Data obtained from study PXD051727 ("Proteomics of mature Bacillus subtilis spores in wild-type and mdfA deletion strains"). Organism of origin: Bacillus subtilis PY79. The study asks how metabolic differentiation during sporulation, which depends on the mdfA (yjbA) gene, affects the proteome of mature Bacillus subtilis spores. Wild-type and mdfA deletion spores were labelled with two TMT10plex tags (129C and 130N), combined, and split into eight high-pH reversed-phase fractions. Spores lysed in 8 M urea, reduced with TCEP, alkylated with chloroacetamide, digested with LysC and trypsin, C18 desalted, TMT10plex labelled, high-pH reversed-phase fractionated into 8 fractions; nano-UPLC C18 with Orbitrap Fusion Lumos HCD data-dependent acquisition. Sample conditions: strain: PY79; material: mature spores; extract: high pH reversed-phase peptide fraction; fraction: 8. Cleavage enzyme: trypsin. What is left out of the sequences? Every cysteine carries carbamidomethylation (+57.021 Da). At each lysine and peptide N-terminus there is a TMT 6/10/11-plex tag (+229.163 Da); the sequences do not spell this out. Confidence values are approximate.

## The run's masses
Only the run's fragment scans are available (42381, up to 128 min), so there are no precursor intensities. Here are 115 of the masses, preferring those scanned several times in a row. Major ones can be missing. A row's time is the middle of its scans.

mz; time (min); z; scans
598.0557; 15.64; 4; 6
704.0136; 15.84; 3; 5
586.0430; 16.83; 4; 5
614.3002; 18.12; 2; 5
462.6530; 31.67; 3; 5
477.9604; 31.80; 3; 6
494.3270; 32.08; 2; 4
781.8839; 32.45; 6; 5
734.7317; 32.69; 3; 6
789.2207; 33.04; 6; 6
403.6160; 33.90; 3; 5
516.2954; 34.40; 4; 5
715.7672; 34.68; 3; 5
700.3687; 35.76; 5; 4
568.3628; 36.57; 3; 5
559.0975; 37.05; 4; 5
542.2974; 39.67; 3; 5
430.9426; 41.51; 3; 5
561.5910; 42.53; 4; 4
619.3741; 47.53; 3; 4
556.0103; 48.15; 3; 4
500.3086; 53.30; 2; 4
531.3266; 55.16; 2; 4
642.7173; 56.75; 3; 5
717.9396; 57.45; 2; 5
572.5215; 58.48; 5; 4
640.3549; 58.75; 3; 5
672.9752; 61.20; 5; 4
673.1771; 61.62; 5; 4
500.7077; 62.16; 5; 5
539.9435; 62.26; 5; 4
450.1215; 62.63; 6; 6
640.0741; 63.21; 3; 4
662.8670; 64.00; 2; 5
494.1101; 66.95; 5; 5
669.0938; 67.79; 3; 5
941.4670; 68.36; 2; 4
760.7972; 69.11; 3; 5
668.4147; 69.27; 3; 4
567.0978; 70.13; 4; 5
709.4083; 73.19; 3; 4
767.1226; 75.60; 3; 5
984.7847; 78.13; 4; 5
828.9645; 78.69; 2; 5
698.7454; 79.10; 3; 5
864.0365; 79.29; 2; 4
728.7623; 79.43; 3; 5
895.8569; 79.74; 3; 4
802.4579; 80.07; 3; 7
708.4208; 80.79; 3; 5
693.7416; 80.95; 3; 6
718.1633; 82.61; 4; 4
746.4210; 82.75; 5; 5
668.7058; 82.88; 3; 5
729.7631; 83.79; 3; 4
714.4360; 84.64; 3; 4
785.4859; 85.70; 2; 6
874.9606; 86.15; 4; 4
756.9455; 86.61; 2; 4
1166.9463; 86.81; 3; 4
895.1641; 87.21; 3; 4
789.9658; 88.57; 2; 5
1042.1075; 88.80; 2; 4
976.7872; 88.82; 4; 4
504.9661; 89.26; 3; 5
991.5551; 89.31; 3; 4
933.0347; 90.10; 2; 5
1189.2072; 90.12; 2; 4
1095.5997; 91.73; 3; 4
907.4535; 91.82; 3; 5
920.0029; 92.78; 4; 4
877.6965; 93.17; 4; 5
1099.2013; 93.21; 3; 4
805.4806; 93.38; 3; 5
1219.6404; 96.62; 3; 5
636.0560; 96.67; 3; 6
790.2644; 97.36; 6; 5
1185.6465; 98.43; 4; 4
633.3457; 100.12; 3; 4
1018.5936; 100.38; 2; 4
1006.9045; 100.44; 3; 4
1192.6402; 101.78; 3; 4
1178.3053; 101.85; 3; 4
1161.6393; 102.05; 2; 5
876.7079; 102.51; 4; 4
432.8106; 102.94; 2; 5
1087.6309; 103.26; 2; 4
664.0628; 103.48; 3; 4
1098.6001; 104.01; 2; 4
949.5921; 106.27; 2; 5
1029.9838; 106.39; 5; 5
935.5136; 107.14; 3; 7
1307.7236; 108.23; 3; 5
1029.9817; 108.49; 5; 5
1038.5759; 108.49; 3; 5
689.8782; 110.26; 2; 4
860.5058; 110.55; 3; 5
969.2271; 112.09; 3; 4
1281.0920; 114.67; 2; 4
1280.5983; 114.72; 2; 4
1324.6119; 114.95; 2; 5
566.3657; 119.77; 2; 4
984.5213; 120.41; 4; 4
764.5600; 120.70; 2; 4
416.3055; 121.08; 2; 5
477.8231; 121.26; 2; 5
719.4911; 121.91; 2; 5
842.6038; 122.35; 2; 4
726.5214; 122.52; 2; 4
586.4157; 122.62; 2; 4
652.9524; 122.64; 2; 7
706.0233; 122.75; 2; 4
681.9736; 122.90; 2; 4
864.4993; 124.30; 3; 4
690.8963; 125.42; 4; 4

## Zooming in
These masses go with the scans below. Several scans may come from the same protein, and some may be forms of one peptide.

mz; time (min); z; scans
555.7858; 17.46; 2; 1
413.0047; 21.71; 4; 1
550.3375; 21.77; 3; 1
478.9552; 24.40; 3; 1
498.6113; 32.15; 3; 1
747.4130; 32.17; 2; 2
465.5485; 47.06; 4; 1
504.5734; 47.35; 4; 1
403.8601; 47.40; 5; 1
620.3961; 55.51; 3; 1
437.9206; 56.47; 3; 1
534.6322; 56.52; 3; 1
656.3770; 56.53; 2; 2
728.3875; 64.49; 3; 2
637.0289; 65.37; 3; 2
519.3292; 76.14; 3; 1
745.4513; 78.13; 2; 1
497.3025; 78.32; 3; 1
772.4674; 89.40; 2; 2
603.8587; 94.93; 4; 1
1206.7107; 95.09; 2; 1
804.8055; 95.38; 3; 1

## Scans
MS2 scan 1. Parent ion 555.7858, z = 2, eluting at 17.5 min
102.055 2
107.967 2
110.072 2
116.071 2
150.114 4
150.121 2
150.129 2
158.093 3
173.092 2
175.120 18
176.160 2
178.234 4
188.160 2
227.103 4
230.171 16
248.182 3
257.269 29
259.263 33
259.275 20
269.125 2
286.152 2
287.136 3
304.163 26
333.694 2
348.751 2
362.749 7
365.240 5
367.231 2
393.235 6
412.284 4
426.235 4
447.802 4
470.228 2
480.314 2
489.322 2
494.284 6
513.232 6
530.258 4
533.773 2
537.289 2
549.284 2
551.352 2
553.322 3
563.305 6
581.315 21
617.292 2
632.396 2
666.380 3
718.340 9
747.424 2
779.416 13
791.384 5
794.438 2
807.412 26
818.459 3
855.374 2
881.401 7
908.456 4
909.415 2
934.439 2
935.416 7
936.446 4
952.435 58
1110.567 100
Identified fragments:
175.120,y(1) +R
304.163,y(2) +E
530.258,y(4) +PE
617.292,y(5) +S
718.340,y(6) +T
393.235,b(1) +Y
494.284,b(2) +T
581.315,b(3) +S
807.412,b(5) +PE
158.093,y(1)-NH3
286.152,y(2)-H2O
287.136,y(2)-NH3
513.232,y(4)-NH3
563.305,b(3)-H2O
365.240,a(1)
553.322,a(3)
779.416,a(5)
1110.567,precursor
102.055,immonium E
230.171,intact tag
Candidate sequences:
  YTSPEER, 0.98
Source protein: 1-pyrroline-5-carboxylate dehydrogenase 2 (putC, P94391)

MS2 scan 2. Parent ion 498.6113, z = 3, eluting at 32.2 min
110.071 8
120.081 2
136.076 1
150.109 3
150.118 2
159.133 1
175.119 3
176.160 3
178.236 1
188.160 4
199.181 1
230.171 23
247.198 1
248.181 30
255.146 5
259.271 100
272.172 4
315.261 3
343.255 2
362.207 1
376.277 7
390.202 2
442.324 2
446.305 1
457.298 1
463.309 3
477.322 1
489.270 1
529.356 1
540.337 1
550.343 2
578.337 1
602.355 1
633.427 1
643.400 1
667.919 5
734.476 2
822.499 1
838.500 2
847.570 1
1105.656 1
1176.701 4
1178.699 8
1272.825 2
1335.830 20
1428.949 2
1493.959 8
Identified fragments:
376.277,y(1) +K
463.309,y(2) +S
578.337,y(3) +D
343.255,b(1) +L
442.324,b(2) +V
529.356,b(3) +S
643.400,b(5) +GG
315.261,a(1)
230.171,intact tag
Candidate sequences:
  LVSGGTGDDSK, 0.90
Source protein: 1-pyrroline-5-carboxylate dehydrogenase 2 (putC, P94391)

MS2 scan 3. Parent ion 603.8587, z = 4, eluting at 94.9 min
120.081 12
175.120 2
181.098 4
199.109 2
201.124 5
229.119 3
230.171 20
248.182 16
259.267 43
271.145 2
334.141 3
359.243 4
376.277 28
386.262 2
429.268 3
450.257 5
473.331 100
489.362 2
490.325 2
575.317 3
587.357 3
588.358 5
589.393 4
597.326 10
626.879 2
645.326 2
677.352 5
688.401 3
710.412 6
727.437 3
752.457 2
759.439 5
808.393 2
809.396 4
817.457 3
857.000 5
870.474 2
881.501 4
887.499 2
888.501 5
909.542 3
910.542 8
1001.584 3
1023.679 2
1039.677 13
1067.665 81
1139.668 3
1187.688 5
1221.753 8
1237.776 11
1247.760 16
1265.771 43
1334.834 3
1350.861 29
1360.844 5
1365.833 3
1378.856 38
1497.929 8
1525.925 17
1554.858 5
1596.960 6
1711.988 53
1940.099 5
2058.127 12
Identified fragments:
376.277,y(1) +K
473.331,y(2) +P
588.358,y(3) +D
887.499,y(6) +ADL
450.257,b(2) +GY
597.326,b(3) +F
710.412,b(4) +I
1067.665,b(5) +K
1265.771,b(7) +PT
1378.856,b(8) +I
1525.925,b(9) +F
1596.960,b(10) +A
1711.988,b(11) +D
1940.099,b(13) +LD
870.474,y(6)-NH3
1247.760,b(7)-H2O
1360.844,b(8)-H2O
1039.677,a(5)
1237.776,a(7)
1350.861,a(8)
1497.929,a(9)
181.098,int. PT-H2O
199.109,int. PT
201.124,int. DL-CO
229.119,int. DL
334.141,int. FAD
645.326,int. PTIFAD
120.081,immonium F
230.171,intact tag
Candidate sequences:
  GYFIKPTIFADLDPK, 0.99
Source protein: 1-pyrroline-5-carboxylate dehydrogenase 2 (putC, P94391)
Apparently also in the isolation window: AQM(ox)TMIQAITDALR [z=3] - y(1) 175.120, y(3) 359.243, b(2) 429.268, y(5) 575.317, b(4) 677.352, y(6) 688.401, y(7) 759.439, b(5) 808.393

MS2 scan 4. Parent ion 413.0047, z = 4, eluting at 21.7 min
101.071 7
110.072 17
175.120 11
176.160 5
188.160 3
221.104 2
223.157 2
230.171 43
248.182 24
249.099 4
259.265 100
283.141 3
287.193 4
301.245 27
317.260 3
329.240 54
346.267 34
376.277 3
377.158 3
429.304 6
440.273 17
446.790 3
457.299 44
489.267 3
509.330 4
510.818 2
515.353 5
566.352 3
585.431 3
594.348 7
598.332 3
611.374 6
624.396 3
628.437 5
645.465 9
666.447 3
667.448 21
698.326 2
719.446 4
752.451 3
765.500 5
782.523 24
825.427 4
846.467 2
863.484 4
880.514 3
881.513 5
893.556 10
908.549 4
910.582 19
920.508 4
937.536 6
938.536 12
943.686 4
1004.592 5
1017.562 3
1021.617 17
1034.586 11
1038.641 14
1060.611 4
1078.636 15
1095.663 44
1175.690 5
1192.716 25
Identified fragments:
175.120,y(1) +R
645.465,y(3) +LK
782.523,y(4) +H
910.582,y(5) +Q
1038.641,y(6) +Q
1095.663,y(7) +G
1192.716,y(8) +P
329.240,b(1) +V
457.299,b(2) +Q
611.374,b(4) +PG
515.353,y(2)-NH3
628.437,y(3)-NH3
765.500,y(4)-NH3
893.556,y(5)-NH3
1021.617,y(6)-NH3
1078.636,y(7)-NH3
1175.690,y(8)-NH3
440.273,b(2)-NH3
594.348,b(4)-NH3
301.245,a(1)
429.304,a(2)
283.141,int. QPG
101.071,immonium Q
110.072,immonium H
230.171,intact tag
Candidate sequences:
  VQPGQQHLKR, 0.99
Source protein: 1-pyrroline-5-carboxylate dehydrogenase 2 (putC, P94391)

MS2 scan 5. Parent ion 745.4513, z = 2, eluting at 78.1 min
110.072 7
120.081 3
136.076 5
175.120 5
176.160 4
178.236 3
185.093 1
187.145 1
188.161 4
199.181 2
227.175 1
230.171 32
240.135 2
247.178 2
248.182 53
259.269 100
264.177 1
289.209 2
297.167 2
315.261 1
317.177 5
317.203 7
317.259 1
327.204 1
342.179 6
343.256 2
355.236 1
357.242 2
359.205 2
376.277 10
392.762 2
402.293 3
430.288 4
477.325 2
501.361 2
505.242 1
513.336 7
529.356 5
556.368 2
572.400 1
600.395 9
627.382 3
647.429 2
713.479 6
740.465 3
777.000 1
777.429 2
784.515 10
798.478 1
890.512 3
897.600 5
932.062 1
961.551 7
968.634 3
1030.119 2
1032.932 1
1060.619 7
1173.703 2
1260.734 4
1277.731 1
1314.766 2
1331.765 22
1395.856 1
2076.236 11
Identified fragments:
175.120,y(1) +R
359.205,y(3) +PS
777.429,y(7)
890.512,y(8) +I
961.551,y(9) +A
1060.619,y(10) +V
1173.703,y(11) +I
317.203,b(1) +S
430.288,b(2) +I
529.356,b(3) +V
600.395,b(4) +A
713.479,b(5) +I
784.515,b(6) +A
897.600,b(7) +L
968.634,b(8) +A
342.179,y(3)-NH3
505.242,y(4)-NH3
289.209,a(1)
402.293,a(2)
501.361,a(3)
572.400,a(4)
355.236,int. VAIA
136.076,immonium Y
230.171,intact tag
Candidate sequences:
  SIVAIALAYPSR, 0.99
Source protein: Epoxyqueuosine reductase (queG, P97030)

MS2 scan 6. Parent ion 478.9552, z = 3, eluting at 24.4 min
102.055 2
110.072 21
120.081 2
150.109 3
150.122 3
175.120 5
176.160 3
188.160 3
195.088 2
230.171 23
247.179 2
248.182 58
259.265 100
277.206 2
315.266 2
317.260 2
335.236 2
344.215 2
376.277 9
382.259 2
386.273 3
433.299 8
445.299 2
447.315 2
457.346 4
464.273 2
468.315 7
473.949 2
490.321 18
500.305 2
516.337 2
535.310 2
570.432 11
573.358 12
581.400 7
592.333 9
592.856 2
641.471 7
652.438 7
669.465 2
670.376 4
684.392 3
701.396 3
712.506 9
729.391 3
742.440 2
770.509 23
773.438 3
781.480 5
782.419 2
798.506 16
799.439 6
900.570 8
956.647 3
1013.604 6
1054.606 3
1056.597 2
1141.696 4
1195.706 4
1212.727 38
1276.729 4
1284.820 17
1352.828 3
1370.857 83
Identified fragments:
376.277,y(1) +K
433.299,y(2) +G
490.321,y(3) +G
386.273,b(1) +R
669.465,b(4) +VIA
335.236,b(4)^2
798.506,b(5) +E
573.358,y(4)-CH4SO
773.438,y(6)-CH4SO
468.315,b(2)-NH3
581.400,b(3)-NH3
652.438,b(4)-NH3
781.480,b(5)-NH3
464.273,b(6)-H2O^2
457.346,a(2)
570.432,a(3)
641.471,a(4)
770.509,a(5)
102.055,immonium E
230.171,intact tag
Candidate sequences:
  RVIAEM(ox)GGK, 0.99
Source protein: 1-pyrroline-5-carboxylate dehydrogenase 2 (putC, P94391) (or a close relative)

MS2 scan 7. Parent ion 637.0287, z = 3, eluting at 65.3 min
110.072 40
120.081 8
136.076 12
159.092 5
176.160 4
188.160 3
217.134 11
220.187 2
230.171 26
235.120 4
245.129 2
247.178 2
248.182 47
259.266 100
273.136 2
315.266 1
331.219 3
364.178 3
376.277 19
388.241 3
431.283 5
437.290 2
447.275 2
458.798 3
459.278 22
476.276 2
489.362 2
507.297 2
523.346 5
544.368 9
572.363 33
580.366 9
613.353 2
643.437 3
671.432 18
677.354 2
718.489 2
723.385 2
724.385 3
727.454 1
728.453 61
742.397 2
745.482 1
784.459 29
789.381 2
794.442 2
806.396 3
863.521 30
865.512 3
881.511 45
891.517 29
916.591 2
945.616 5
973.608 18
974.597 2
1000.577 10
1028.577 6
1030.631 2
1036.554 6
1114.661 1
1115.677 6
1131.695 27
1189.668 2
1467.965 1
Identified fragments:
376.277,y(1) +K
523.346,y(2) +F
580.366,y(3) +G
784.459,y(5) +FG
881.511,y(6) +P
331.219,b(1) +T
388.241,b(2) +G
459.278,b(3) +A
572.363,b(4) +I
671.432,b(5) +V
728.453,b(6) +G
891.517,b(7) +Y
1028.577,b(8) +H
431.283,a(3)
544.368,a(4)
643.437,a(5)
863.521,a(7)
1000.577,a(8)
217.134,int. PF-CO
235.120,int. HP
245.129,int. PF
110.072,immonium H
120.081,immonium F
136.076,immonium Y
230.171,intact tag
Candidate sequences:
  TGAIVGYHPFGGFK, 0.99
Source protein: 1-pyrroline-5-carboxylate dehydrogenase 2 (putC, P94391)

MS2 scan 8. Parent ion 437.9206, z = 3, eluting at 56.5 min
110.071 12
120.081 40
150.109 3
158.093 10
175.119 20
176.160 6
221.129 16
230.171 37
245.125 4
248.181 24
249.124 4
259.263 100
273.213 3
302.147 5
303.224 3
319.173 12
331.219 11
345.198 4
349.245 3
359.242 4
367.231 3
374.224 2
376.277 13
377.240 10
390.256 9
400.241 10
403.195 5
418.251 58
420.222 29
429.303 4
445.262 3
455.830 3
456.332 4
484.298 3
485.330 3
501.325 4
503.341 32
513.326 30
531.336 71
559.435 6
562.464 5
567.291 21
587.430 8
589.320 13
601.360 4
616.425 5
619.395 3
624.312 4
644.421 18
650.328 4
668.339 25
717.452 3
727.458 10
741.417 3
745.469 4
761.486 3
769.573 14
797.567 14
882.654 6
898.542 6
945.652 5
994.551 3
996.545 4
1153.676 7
Identified fragments:
175.119,y(1) +R
319.173,y(3) +GS
420.222,y(4) +T
567.291,y(5) +F
668.339,y(6) +T
331.219,b(1) +T
418.251,b(2) +S
531.336,b(3) +L
644.421,b(4) +I
745.469,b(5) +T
158.093,y(1)-NH3
245.125,y(2)-NH3
302.147,y(3)-NH3
403.195,y(4)-NH3
650.328,y(6)-H2O
400.241,b(2)-H2O
513.326,b(3)-H2O
727.458,b(5)-H2O
303.224,a(1)
390.256,a(2)
503.341,a(3)
616.425,a(4)
221.129,int. TF-CO
249.124,int. TF
120.081,immonium F
230.171,intact tag
Candidate sequences:
  TSLITFTGSR, 0.99
Source protein: 1-pyrroline-5-carboxylate dehydrogenase 2 (putC, P94391)

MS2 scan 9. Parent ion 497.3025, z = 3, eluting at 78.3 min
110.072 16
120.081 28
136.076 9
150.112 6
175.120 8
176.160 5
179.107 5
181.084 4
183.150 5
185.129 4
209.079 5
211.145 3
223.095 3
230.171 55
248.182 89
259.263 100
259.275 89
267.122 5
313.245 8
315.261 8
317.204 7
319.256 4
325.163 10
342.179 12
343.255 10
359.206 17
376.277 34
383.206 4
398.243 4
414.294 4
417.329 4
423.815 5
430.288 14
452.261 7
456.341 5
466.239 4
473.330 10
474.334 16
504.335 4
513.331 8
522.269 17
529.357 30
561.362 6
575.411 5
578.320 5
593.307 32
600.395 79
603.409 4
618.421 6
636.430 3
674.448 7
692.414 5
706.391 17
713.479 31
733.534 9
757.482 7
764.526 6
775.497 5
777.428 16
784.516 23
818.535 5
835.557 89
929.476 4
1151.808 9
The same neutral mass as scan 5, in a different charge state and at about the same time. The peaks in common include that scan's b(2), b(3), b(4), b(5), b(6), y(1), y(3) and y(7).
Identified fragments:
175.120,y(1) +R
359.206,y(3) +PS
522.269,y(4) +Y
593.307,y(5) +A
706.391,y(6) +L
777.428,y(7) +A
317.204,b(1) +S
430.288,b(2) +I
529.357,b(3) +V
600.395,b(4) +A
713.479,b(5) +I
784.516,b(6) +A
342.179,y(3)-NH3
136.076,immonium Y
230.171,intact tag
Candidate sequences:
  SIVAIALAYPSR, 0.99
Source protein: Epoxyqueuosine reductase (queG, P97030)

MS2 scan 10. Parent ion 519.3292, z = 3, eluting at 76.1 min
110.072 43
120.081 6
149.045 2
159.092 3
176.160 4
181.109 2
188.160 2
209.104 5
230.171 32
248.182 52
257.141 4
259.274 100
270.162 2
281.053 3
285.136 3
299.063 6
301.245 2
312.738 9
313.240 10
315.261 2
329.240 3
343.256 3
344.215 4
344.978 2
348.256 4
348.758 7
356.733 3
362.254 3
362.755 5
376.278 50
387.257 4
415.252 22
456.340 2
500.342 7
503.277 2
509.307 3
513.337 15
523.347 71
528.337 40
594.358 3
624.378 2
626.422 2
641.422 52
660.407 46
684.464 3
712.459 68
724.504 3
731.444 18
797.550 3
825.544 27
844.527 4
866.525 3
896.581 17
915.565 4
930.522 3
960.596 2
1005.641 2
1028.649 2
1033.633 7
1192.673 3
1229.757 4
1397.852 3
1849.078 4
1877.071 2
Identified fragments:
376.278,y(1) +K
523.347,y(2) +F
660.407,y(3) +H
731.444,y(4) +A
844.527,y(5) +L
915.565,y(6) +A
1028.649,y(7) +L
344.215,b(1) +N
415.252,b(2) +A
528.337,b(3) +I
641.422,b(4) +L
712.459,b(5) +A
825.544,b(6) +L
896.581,b(7) +A
1033.633,b(8) +H
387.257,a(2)
500.342,a(3)
684.464,a(5)
797.550,a(6)
1005.641,a(8)
181.109,int. AH-CO
209.104,int. AH
257.141,int. HF-CO
285.136,int. HF
110.072,immonium H
120.081,immonium F
230.171,intact tag
Candidate sequences:
  NAILALAHFK, 0.99
Source protein: Epoxyqueuosine reductase (queG, P97030)

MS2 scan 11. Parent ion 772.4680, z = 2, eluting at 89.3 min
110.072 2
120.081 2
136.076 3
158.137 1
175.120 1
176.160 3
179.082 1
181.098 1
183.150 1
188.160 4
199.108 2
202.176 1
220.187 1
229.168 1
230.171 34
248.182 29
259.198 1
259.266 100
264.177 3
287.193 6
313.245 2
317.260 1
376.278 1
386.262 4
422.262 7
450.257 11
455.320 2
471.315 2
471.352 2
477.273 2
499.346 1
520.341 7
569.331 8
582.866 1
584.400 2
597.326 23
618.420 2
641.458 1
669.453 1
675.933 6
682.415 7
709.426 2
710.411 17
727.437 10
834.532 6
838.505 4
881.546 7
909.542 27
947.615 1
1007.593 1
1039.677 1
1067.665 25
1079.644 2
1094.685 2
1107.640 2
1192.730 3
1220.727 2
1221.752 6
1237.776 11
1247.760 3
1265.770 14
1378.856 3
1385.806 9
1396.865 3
Compared with scan 3, this peptide measures about 868.48 Da lighter. Shared peaks include scan 3's b(2), b(3), b(4), b(5), b(7) and b(8).
Identified fragments:
477.273,y(4)
834.532,y(5) +K
947.615,y(6) +I
1094.685,y(7) +F
287.193,b(1) +G
450.257,b(2) +Y
597.326,b(3) +F
710.411,b(4) +I
1067.665,b(5) +K
582.866,b(6)^2 +P
1265.770,b(7) +T
1378.856,b(8) +I
1247.760,b(7)-H2O
259.198,a(1)
422.262,a(2)
569.331,a(3)
682.415,a(4)
1039.677,a(5)
1237.776,a(7)
618.420,int. FIK
669.453,int. IKPT
120.081,immonium F
136.076,immonium Y
230.171,intact tag
Candidate sequences:
  GYFIKPTIF, 0.99
Source protein: 1-pyrroline-5-carboxylate dehydrogenase 2 (putC, P94391)

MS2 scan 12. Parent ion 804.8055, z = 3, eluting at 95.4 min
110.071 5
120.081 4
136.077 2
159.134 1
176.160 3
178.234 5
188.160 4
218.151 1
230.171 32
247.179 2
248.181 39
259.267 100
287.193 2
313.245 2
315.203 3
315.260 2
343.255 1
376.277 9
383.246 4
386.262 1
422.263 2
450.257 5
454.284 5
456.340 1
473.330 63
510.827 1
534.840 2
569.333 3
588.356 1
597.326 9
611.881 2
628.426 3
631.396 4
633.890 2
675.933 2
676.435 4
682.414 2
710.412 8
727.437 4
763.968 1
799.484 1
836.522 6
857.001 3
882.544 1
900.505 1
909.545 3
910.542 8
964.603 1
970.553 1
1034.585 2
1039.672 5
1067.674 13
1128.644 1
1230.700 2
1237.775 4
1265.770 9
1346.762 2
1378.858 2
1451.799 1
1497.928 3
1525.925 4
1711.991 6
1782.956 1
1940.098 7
The same neutral mass as scan 3, at another charge and at about the same time. The peaks in common include scan 3's b(7), b(8), b(9), b(11), b(13), y(1), y(2) and y(3).
Identified fragments:
376.277,y(1) +K
473.330,y(2) +P
588.356,y(3) +D
1034.585,y(7)
287.193,b(1) +G
450.257,b(2) +Y
597.326,b(3) +F
710.412,b(4) +I
1067.674,b(5) +K
1265.770,b(7) +PT
1378.858,b(8) +I
1525.925,b(9) +F
1711.991,b(11) +AD
1940.098,b(13) +LD
970.553,b(13)^2
1230.700,y(9)-H2O
422.263,a(2)
569.333,a(3)
682.414,a(4)
1039.672,a(5)
1237.775,a(7)
1497.928,a(9)
120.081,immonium F
136.077,immonium Y
230.171,intact tag
Candidate sequences:
  GYFIKPTIFADLDPK, 0.90
Source protein: 1-pyrroline-5-carboxylate dehydrogenase 2 (putC, P94391)

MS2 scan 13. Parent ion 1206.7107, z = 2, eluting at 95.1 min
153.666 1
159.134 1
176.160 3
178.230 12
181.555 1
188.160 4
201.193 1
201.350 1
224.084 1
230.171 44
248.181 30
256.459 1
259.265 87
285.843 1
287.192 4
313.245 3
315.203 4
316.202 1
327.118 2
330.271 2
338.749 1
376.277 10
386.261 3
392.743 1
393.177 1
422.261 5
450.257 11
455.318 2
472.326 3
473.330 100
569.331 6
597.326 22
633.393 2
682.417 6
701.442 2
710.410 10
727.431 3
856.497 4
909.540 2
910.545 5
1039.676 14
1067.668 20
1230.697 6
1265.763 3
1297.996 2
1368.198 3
Same neutral mass as scan 3, at another charge and at about the same time. Shared peaks include that scan's b(2), b(3), b(4), b(5), b(7), y(1) and y(2).
Identified fragments:
376.277,y(1) +K
473.330,y(2) +P
701.442,y(4) +LD
287.192,b(1) +G
450.257,b(2) +Y
597.326,b(3) +F
710.410,b(4) +I
1067.668,b(5) +K
1265.763,b(7) +PT
633.393,b(7)^2
856.497,b(11)^2
455.318,y(2)-H2O
1230.697,y(9)-H2O
422.261,a(2)
569.331,a(3)
682.417,a(4)
1039.676,a(5)
230.171,intact tag
Candidate sequences:
  GYFIKPTIFADLDPK, 0.99
Source protein: 1-pyrroline-5-carboxylate dehydrogenase 2 (putC, P94391)

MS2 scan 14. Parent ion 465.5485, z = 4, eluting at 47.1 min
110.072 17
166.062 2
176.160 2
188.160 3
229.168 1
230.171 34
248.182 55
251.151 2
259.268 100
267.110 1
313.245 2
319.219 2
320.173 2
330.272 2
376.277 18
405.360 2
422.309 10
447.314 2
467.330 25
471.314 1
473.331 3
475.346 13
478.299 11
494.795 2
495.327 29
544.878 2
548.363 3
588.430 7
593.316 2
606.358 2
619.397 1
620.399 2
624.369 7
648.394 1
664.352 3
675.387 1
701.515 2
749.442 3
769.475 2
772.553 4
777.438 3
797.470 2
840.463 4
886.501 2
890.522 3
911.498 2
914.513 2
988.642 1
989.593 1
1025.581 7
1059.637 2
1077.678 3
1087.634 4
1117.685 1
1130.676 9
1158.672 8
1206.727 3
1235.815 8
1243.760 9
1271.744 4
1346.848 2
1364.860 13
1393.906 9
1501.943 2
Identified fragments:
376.277,y(1) +K
475.346,y(2) +V
588.430,y(3) +L
701.515,y(4) +L
772.553,y(5) +A
1087.634,b(5)
1158.672,b(6) +A
988.642,y(7)-H2O
1117.685,y(8)-H2O
1059.637,a(5)
1130.676,a(6)
620.399,precursor^3
110.072,immonium H
230.171,intact tag
Candidate sequences:
  KHEFSALLVK, 0.99
Source protein: 1-pyrroline-5-carboxylate dehydrogenase 2 (putC, P94391)

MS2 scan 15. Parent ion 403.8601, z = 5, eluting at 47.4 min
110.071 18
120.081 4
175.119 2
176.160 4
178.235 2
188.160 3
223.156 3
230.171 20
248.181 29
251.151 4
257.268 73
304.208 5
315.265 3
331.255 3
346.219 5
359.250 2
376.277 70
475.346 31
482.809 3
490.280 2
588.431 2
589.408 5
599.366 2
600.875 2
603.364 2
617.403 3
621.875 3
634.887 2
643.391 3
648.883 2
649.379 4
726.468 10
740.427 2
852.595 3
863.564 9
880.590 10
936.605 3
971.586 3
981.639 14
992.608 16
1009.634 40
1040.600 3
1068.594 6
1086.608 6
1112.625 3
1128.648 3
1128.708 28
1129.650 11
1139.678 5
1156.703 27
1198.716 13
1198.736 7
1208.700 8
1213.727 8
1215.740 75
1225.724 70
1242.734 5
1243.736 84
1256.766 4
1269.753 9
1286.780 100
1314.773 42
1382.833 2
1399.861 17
Compared with scan 14, the neutral mass is about 156.10 Da heavier. Shared peaks include scan 14's y(1), y(2) and y(3). Moved by the same mass: that scan's b(5) to 1243.736 (b(6) here), b(6) to 1314.773 (b(7) here).
Identified fragments:
376.277,y(1) +K
475.346,y(2) +V
588.431,y(3) +L
880.590,b(3) +RKH
1009.634,b(4) +E
1156.703,b(5) +F
1243.736,b(6) +S
1314.773,b(7) +A
359.250,y(1)-NH3
863.564,b(3)-NH3
992.608,b(4)-NH3
1139.678,b(5)-NH3
1225.724,b(6)-H2O
648.883,b(7)-H2O^2
649.379,b(7)-NH3^2
852.595,a(3)
981.639,a(4)
1128.708,a(5)
1215.740,a(6)
1286.780,a(7)
110.071,immonium H
120.081,immonium F
230.171,intact tag
Candidate sequences:
  RKHEFSALLVK, 0.99
Source protein: 1-pyrroline-5-carboxylate dehydrogenase 2 (putC, P94391)

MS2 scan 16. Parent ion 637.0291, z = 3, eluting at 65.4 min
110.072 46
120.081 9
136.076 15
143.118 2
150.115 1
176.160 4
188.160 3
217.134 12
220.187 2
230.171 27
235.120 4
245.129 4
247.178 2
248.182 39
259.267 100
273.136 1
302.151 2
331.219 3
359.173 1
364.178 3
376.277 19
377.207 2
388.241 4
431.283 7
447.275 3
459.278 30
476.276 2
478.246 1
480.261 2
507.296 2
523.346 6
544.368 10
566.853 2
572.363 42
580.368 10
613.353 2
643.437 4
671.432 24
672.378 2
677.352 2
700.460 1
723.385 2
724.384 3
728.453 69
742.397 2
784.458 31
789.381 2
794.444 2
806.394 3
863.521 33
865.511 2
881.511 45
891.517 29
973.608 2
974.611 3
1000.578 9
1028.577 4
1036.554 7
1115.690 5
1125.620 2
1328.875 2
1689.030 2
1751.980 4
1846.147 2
Same precursor as scan 7 and at about the same time. Shared peaks include scan 7's b(6), b(7), b(8), y(1), y(2), y(3), y(5) and y(6).
Identified fragments:
376.277,y(1) +K
523.346,y(2) +F
580.368,y(3) +G
784.458,y(5) +FG
881.511,y(6) +P
331.219,b(1) +T
388.241,b(2) +G
459.278,b(3) +A
572.363,b(4) +I
671.432,b(5) +V
728.453,b(6) +G
891.517,b(7) +Y
1028.577,b(8) +H
1125.620,b(9) +P
431.283,a(3)
544.368,a(4)
643.437,a(5)
700.460,a(6)
863.521,a(7)
1000.578,a(8)
217.134,int. PF-CO
235.120,int. HP
245.129,int. PF
302.151,int. PFG
359.173,int. PFGG
110.072,immonium H
120.081,immonium F
136.076,immonium Y
230.171,intact tag
Candidate sequences:
  TGAIVGYHPFGGFK, 0.99
Source protein: 1-pyrroline-5-carboxylate dehydrogenase 2 (putC, P94391)

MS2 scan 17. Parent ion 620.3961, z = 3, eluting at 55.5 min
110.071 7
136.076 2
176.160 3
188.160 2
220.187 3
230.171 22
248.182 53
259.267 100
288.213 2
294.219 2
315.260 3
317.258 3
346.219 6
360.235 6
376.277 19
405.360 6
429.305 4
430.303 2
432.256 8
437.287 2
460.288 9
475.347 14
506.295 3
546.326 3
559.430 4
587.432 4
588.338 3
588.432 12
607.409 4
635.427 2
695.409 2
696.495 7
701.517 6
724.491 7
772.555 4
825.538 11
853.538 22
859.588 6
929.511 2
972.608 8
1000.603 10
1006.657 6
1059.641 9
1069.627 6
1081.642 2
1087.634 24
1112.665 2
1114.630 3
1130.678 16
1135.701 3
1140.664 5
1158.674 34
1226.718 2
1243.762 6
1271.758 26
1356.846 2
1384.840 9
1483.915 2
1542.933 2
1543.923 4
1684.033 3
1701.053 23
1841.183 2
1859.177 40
The same neutral mass as scan 14, in a different charge state, but 8 min later. The peaks in common include scan 14's b(5), b(6), y(1), y(2), y(3), y(4) and y(5).
Identified fragments:
376.277,y(1) +K
475.347,y(2) +V
588.432,y(3) +L
701.517,y(4) +L
772.555,y(5) +A
859.588,y(6) +S
1006.657,y(7) +F
1135.701,y(8) +E
587.432,b(1) +K
294.219,b(1)^2
724.491,b(2) +H
853.538,b(3) +E
1000.603,b(4) +F
1087.634,b(5) +S
1158.674,b(6) +A
1271.758,b(7) +L
1384.840,b(8) +L
1483.915,b(9) +V
1069.627,b(5)-H2O
1140.664,b(6)-H2O
696.495,a(2)
825.538,a(3)
972.608,a(4)
1059.641,a(5)
1130.678,a(6)
1243.762,a(7)
1356.846,a(8)
1859.177,precursor
110.071,immonium H
230.171,intact tag
Candidate sequences:
  KHEFSALLVK, 0.99
Source protein: 1-pyrroline-5-carboxylate dehydrogenase 2 (putC, P94391)

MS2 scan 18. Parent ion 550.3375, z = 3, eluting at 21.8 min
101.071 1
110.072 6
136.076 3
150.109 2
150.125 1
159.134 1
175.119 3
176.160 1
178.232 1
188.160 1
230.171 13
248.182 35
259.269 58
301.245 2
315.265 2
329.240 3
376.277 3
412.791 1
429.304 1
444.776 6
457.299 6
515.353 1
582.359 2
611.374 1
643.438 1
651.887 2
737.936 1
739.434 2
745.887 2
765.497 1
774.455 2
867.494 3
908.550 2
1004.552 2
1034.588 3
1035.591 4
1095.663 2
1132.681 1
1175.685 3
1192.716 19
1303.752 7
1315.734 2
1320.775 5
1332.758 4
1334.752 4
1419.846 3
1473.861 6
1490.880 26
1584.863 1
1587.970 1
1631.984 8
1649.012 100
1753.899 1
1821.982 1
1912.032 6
Same neutral mass as scan 4, at another charge and at about the same time. Recurring here: that scan's b(1), b(2), b(4), y(1), y(7) and y(8).
Identified fragments:
175.119,y(1) +R
1095.663,y(7)
1192.716,y(8) +P
1320.775,y(9) +Q
329.240,b(1) +V
457.299,b(2) +Q
611.374,b(4) +PG
739.434,b(5) +Q
867.494,b(6) +Q
1004.552,b(7) +H
515.353,y(2)-NH3
765.497,y(4)-NH3
1175.685,y(8)-NH3
1303.752,y(9)-NH3
301.245,a(1)
429.304,a(2)
1649.012,precursor
101.071,immonium Q
110.072,immonium H
230.171,intact tag
Candidate sequences:
  VQPGQQHLKR, 0.99
Source protein: 1-pyrroline-5-carboxylate dehydrogenase 2 (putC, P94391)

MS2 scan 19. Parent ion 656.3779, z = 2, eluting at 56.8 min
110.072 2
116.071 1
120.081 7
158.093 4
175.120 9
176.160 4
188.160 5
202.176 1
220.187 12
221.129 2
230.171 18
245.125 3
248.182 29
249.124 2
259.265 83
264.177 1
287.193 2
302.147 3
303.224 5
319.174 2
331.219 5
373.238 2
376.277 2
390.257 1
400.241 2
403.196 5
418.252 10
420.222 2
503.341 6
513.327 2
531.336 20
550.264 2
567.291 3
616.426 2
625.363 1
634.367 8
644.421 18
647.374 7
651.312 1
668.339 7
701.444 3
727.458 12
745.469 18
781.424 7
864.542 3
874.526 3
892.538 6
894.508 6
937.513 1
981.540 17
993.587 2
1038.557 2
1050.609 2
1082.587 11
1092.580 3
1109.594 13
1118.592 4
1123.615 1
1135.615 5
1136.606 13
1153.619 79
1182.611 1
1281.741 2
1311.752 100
The same neutral mass as scan 8, at another charge and at about the same time. Recurring here: scan 8's b(3), b(4), b(5), y(1), y(3), y(4), y(5) and y(6).
Identified fragments:
175.120,y(1) +R
319.174,y(3) +GS
420.222,y(4) +T
567.291,y(5) +F
668.339,y(6) +T
781.424,y(7) +I
894.508,y(8) +L
981.540,y(9) +S
331.219,b(1) +T
418.252,b(2) +S
531.336,b(3) +L
644.421,b(4) +I
745.469,b(5) +T
892.538,b(6) +F
993.587,b(7) +T
1050.609,b(8) +G
158.093,y(1)-NH3
245.125,y(2)-NH3
302.147,y(3)-NH3
403.196,y(4)-NH3
550.264,y(5)-NH3
651.312,y(6)-NH3
400.241,b(2)-H2O
513.327,b(3)-H2O
727.458,b(5)-H2O
874.526,b(6)-H2O
303.224,a(1)
390.257,a(2)
503.341,a(3)
616.426,a(4)
864.542,a(6)
647.374,precursor-H2O^2
1311.752,precursor
120.081,immonium F
230.171,intact tag
Candidate sequences:
  TSLITFTGSR, 0.99
Source protein: 1-pyrroline-5-carboxylate dehydrogenase 2 (putC, P94391)

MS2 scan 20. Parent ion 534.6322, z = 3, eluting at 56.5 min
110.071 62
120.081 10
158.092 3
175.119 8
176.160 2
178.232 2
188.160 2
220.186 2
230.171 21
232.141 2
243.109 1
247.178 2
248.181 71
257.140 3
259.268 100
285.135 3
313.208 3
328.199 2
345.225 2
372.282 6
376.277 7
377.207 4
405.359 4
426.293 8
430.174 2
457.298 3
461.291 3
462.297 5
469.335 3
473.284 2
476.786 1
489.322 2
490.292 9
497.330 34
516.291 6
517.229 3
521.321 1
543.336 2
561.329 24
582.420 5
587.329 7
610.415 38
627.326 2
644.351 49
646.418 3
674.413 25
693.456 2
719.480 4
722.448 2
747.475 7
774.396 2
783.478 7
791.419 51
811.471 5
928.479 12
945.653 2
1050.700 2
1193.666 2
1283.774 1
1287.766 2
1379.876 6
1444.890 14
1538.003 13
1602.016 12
Identified fragments:
175.119,y(1) +R
232.141,y(2) +G
345.225,y(3) +I
516.291,y(5) +GN
587.329,y(6) +A
644.351,y(7) +G
791.419,y(8) +F
928.479,y(9) +H
377.207,b(1) +M(ox)
490.292,b(2) +I
561.329,b(3) +A
674.413,b(4) +L
811.471,b(5) +H
158.092,y(1)-NH3
328.199,y(3)-NH3
627.326,y(7)-NH3
774.396,y(8)-NH3
426.293,b(2)-CH4SO
497.330,b(3)-CH4SO
610.415,b(4)-CH4SO
747.475,b(5)-CH4SO
1193.666,b(10)-CH4SO
462.297,a(2)
646.418,a(4)
783.478,a(5)
243.109,int. AGN
257.140,int. HF-CO
285.135,int. HF
110.071,immonium H
120.081,immonium F
230.171,intact tag
Candidate sequences:
  M(ox)IALHFGAGNIGR, 0.99
Source protein: Mannitol-1-phosphate 5-dehydrogenase (mtlD, P42957)

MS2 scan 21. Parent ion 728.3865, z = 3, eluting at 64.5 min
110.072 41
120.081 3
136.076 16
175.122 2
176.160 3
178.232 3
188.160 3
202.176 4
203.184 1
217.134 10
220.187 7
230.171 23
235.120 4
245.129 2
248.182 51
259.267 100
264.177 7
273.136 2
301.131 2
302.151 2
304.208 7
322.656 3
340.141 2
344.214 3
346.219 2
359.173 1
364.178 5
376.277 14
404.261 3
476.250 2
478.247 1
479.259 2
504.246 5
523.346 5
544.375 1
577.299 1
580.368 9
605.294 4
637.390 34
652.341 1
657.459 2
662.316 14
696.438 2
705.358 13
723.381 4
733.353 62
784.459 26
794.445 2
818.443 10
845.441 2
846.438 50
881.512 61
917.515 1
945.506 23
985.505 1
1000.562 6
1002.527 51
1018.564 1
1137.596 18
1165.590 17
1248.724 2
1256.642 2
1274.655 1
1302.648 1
Against scan 16, this peptide measures about 274.07 Da heavier. Recurring here: scan 16's y(1), y(2), y(3), y(5) and y(6). Moved by the same mass: that scan's b(1) to 605.294 (b(3) here), b(2) to 662.316 (b(4) here), b(3) to 733.353 (b(5) here), b(4) to 846.438 (b(6) here), b(5) to 945.506 (b(7) here).
Identified fragments:
376.277,y(1) +K
523.346,y(2) +F
580.368,y(3) +G
637.390,y(4) +G
784.459,y(5) +F
881.512,y(6) +P
1018.564,y(7) +H
344.214,b(1) +N
504.246,b(2) +C
605.294,b(3) +T
662.316,b(4) +G
733.353,b(5) +A
846.438,b(6) +I
945.506,b(7) +V
1002.527,b(8) +G
1165.590,b(9) +Y
1302.648,b(10) +H
985.505,b(8)-NH3
476.250,a(2)
577.299,a(3)
705.358,a(5)
818.443,a(6)
917.515,a(7)
1137.596,a(9)
1274.655,a(10)
217.134,int. PF-CO
235.120,int. HP
245.129,int. PF
273.136,int. YH-CO
301.131,int. YH
302.151,int. PFG
359.173,int. PFGG
110.072,immonium H
120.081,immonium F
136.076,immonium Y
230.171,intact tag
Candidate sequences:
  NCTGAIVGYHPFGGFK, 0.99
Source protein: 1-pyrroline-5-carboxylate dehydrogenase 2 (putC, P94391)

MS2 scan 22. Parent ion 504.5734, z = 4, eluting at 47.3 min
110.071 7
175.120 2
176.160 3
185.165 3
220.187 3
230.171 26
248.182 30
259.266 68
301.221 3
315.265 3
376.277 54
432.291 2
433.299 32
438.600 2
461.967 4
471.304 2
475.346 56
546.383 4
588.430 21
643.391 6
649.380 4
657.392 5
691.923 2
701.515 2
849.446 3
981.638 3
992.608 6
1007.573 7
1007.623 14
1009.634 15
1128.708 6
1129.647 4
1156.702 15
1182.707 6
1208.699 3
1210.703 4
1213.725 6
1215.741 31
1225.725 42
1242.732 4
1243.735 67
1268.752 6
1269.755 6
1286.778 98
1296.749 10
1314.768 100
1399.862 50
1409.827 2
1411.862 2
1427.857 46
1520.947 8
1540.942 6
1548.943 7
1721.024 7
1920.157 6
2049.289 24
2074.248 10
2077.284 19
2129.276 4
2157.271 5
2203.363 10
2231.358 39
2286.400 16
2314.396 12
Same neutral mass as scan 15, in a different charge state and at about the same time. Recurring here: that scan's b(4), b(5), b(6), b(7), y(1), y(2) and y(3).
Identified fragments:
376.277,y(1) +K
475.346,y(2) +V
588.430,y(3) +L
701.515,y(4) +L
1009.634,b(4)
1156.702,b(5) +F
1243.735,b(6) +S
1314.768,b(7) +A
1427.857,b(8) +L
1540.942,b(9) +L
992.608,b(4)-NH3
1225.725,b(6)-H2O
649.380,b(7)-NH3^2
981.638,a(4)
1128.708,a(5)
1215.741,a(6)
1286.778,a(7)
1399.862,a(8)
110.071,immonium H
230.171,intact tag
Candidate sequences:
  RKHEFSALLVK, 0.99
Source protein: 1-pyrroline-5-carboxylate dehydrogenase 2 (putC, P94391)

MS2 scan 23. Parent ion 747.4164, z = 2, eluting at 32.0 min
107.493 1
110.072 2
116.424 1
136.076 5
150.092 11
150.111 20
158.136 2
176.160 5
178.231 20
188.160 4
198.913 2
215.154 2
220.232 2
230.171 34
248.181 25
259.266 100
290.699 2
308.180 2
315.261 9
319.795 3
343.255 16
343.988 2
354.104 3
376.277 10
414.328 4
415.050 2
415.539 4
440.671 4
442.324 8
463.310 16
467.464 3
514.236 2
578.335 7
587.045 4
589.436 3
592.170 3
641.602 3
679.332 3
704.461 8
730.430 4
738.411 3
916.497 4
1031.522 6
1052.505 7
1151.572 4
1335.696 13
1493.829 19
Same neutral mass as scan 2, in a different charge state and at about the same time. Recurring here: scan 2's b(1), b(2), y(1), y(2) and y(3).
Identified fragments:
376.277,y(1) +K
463.310,y(2) +S
578.335,y(3) +D
1052.505,y(9)
1151.572,y(10) +V
343.255,b(1) +L
442.324,b(2) +V
916.497,b(8)
1031.522,b(9) +D
315.261,a(1)
414.328,a(2)
738.411,precursor-H2O^2
1493.829,precursor
230.171,intact tag
Candidate sequences:
  LVSGGTGDDSK, 0.99
Source protein: 1-pyrroline-5-carboxylate dehydrogenase 2 (putC, P94391)

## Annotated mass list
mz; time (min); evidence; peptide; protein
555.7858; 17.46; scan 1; YTSPEER; putC
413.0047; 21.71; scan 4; VQPGQQHLKR; putC
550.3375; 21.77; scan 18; VQPGQQHLKR; putC
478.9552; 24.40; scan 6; RVIAEM(ox)GGK; putC (or a close relative)
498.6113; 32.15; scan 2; LVSGGTGDDSK; putC
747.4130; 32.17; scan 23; LVSGGTGDDSK; putC
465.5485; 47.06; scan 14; KHEFSALLVK; putC
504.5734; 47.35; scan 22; RKHEFSALLVK; putC
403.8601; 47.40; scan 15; RKHEFSALLVK; putC
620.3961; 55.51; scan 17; KHEFSALLVK; putC
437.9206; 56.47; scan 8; TSLITFTGSR; putC
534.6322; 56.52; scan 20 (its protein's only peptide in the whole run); M(ox)IALHFGAGNIGR; mtlD (rests on one peptide)
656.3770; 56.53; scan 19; TSLITFTGSR; putC
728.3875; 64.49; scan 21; NCTGAIVGYHPFGGFK; putC
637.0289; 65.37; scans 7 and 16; TGAIVGYHPFGGFK; putC
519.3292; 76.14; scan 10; NAILALAHFK; queG
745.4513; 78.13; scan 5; SIVAIALAYPSR; queG
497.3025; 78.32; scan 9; SIVAIALAYPSR; queG
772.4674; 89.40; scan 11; GYFIKPTIF; putC
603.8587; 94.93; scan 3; GYFIKPTIFADLDPK; putC
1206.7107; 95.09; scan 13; GYFIKPTIFADLDPK; putC
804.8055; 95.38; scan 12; GYFIKPTIFADLDPK; putC

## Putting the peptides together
- Scans 1, 2, 3, 4, 6, 7, 8, 11, 12, 13, 14, 15, 16, 17, 18, 19, 21, 22 and 23: 11 peptides of 1-pyrroline-5-carboxylate dehydrogenase 2 (putC, P94391). These scans cover residues 91-97, 111-121, 251-260, 273-290, 384-409 and 473-488 of its 515 residues. 1 of the peptides could also come from a close relative.
- Scans 5, 9 and 10: 2 peptides of Epoxyqueuosine reductase (queG, P97030). These scans cover residues 69-80 and 303-312 of its 386 residues.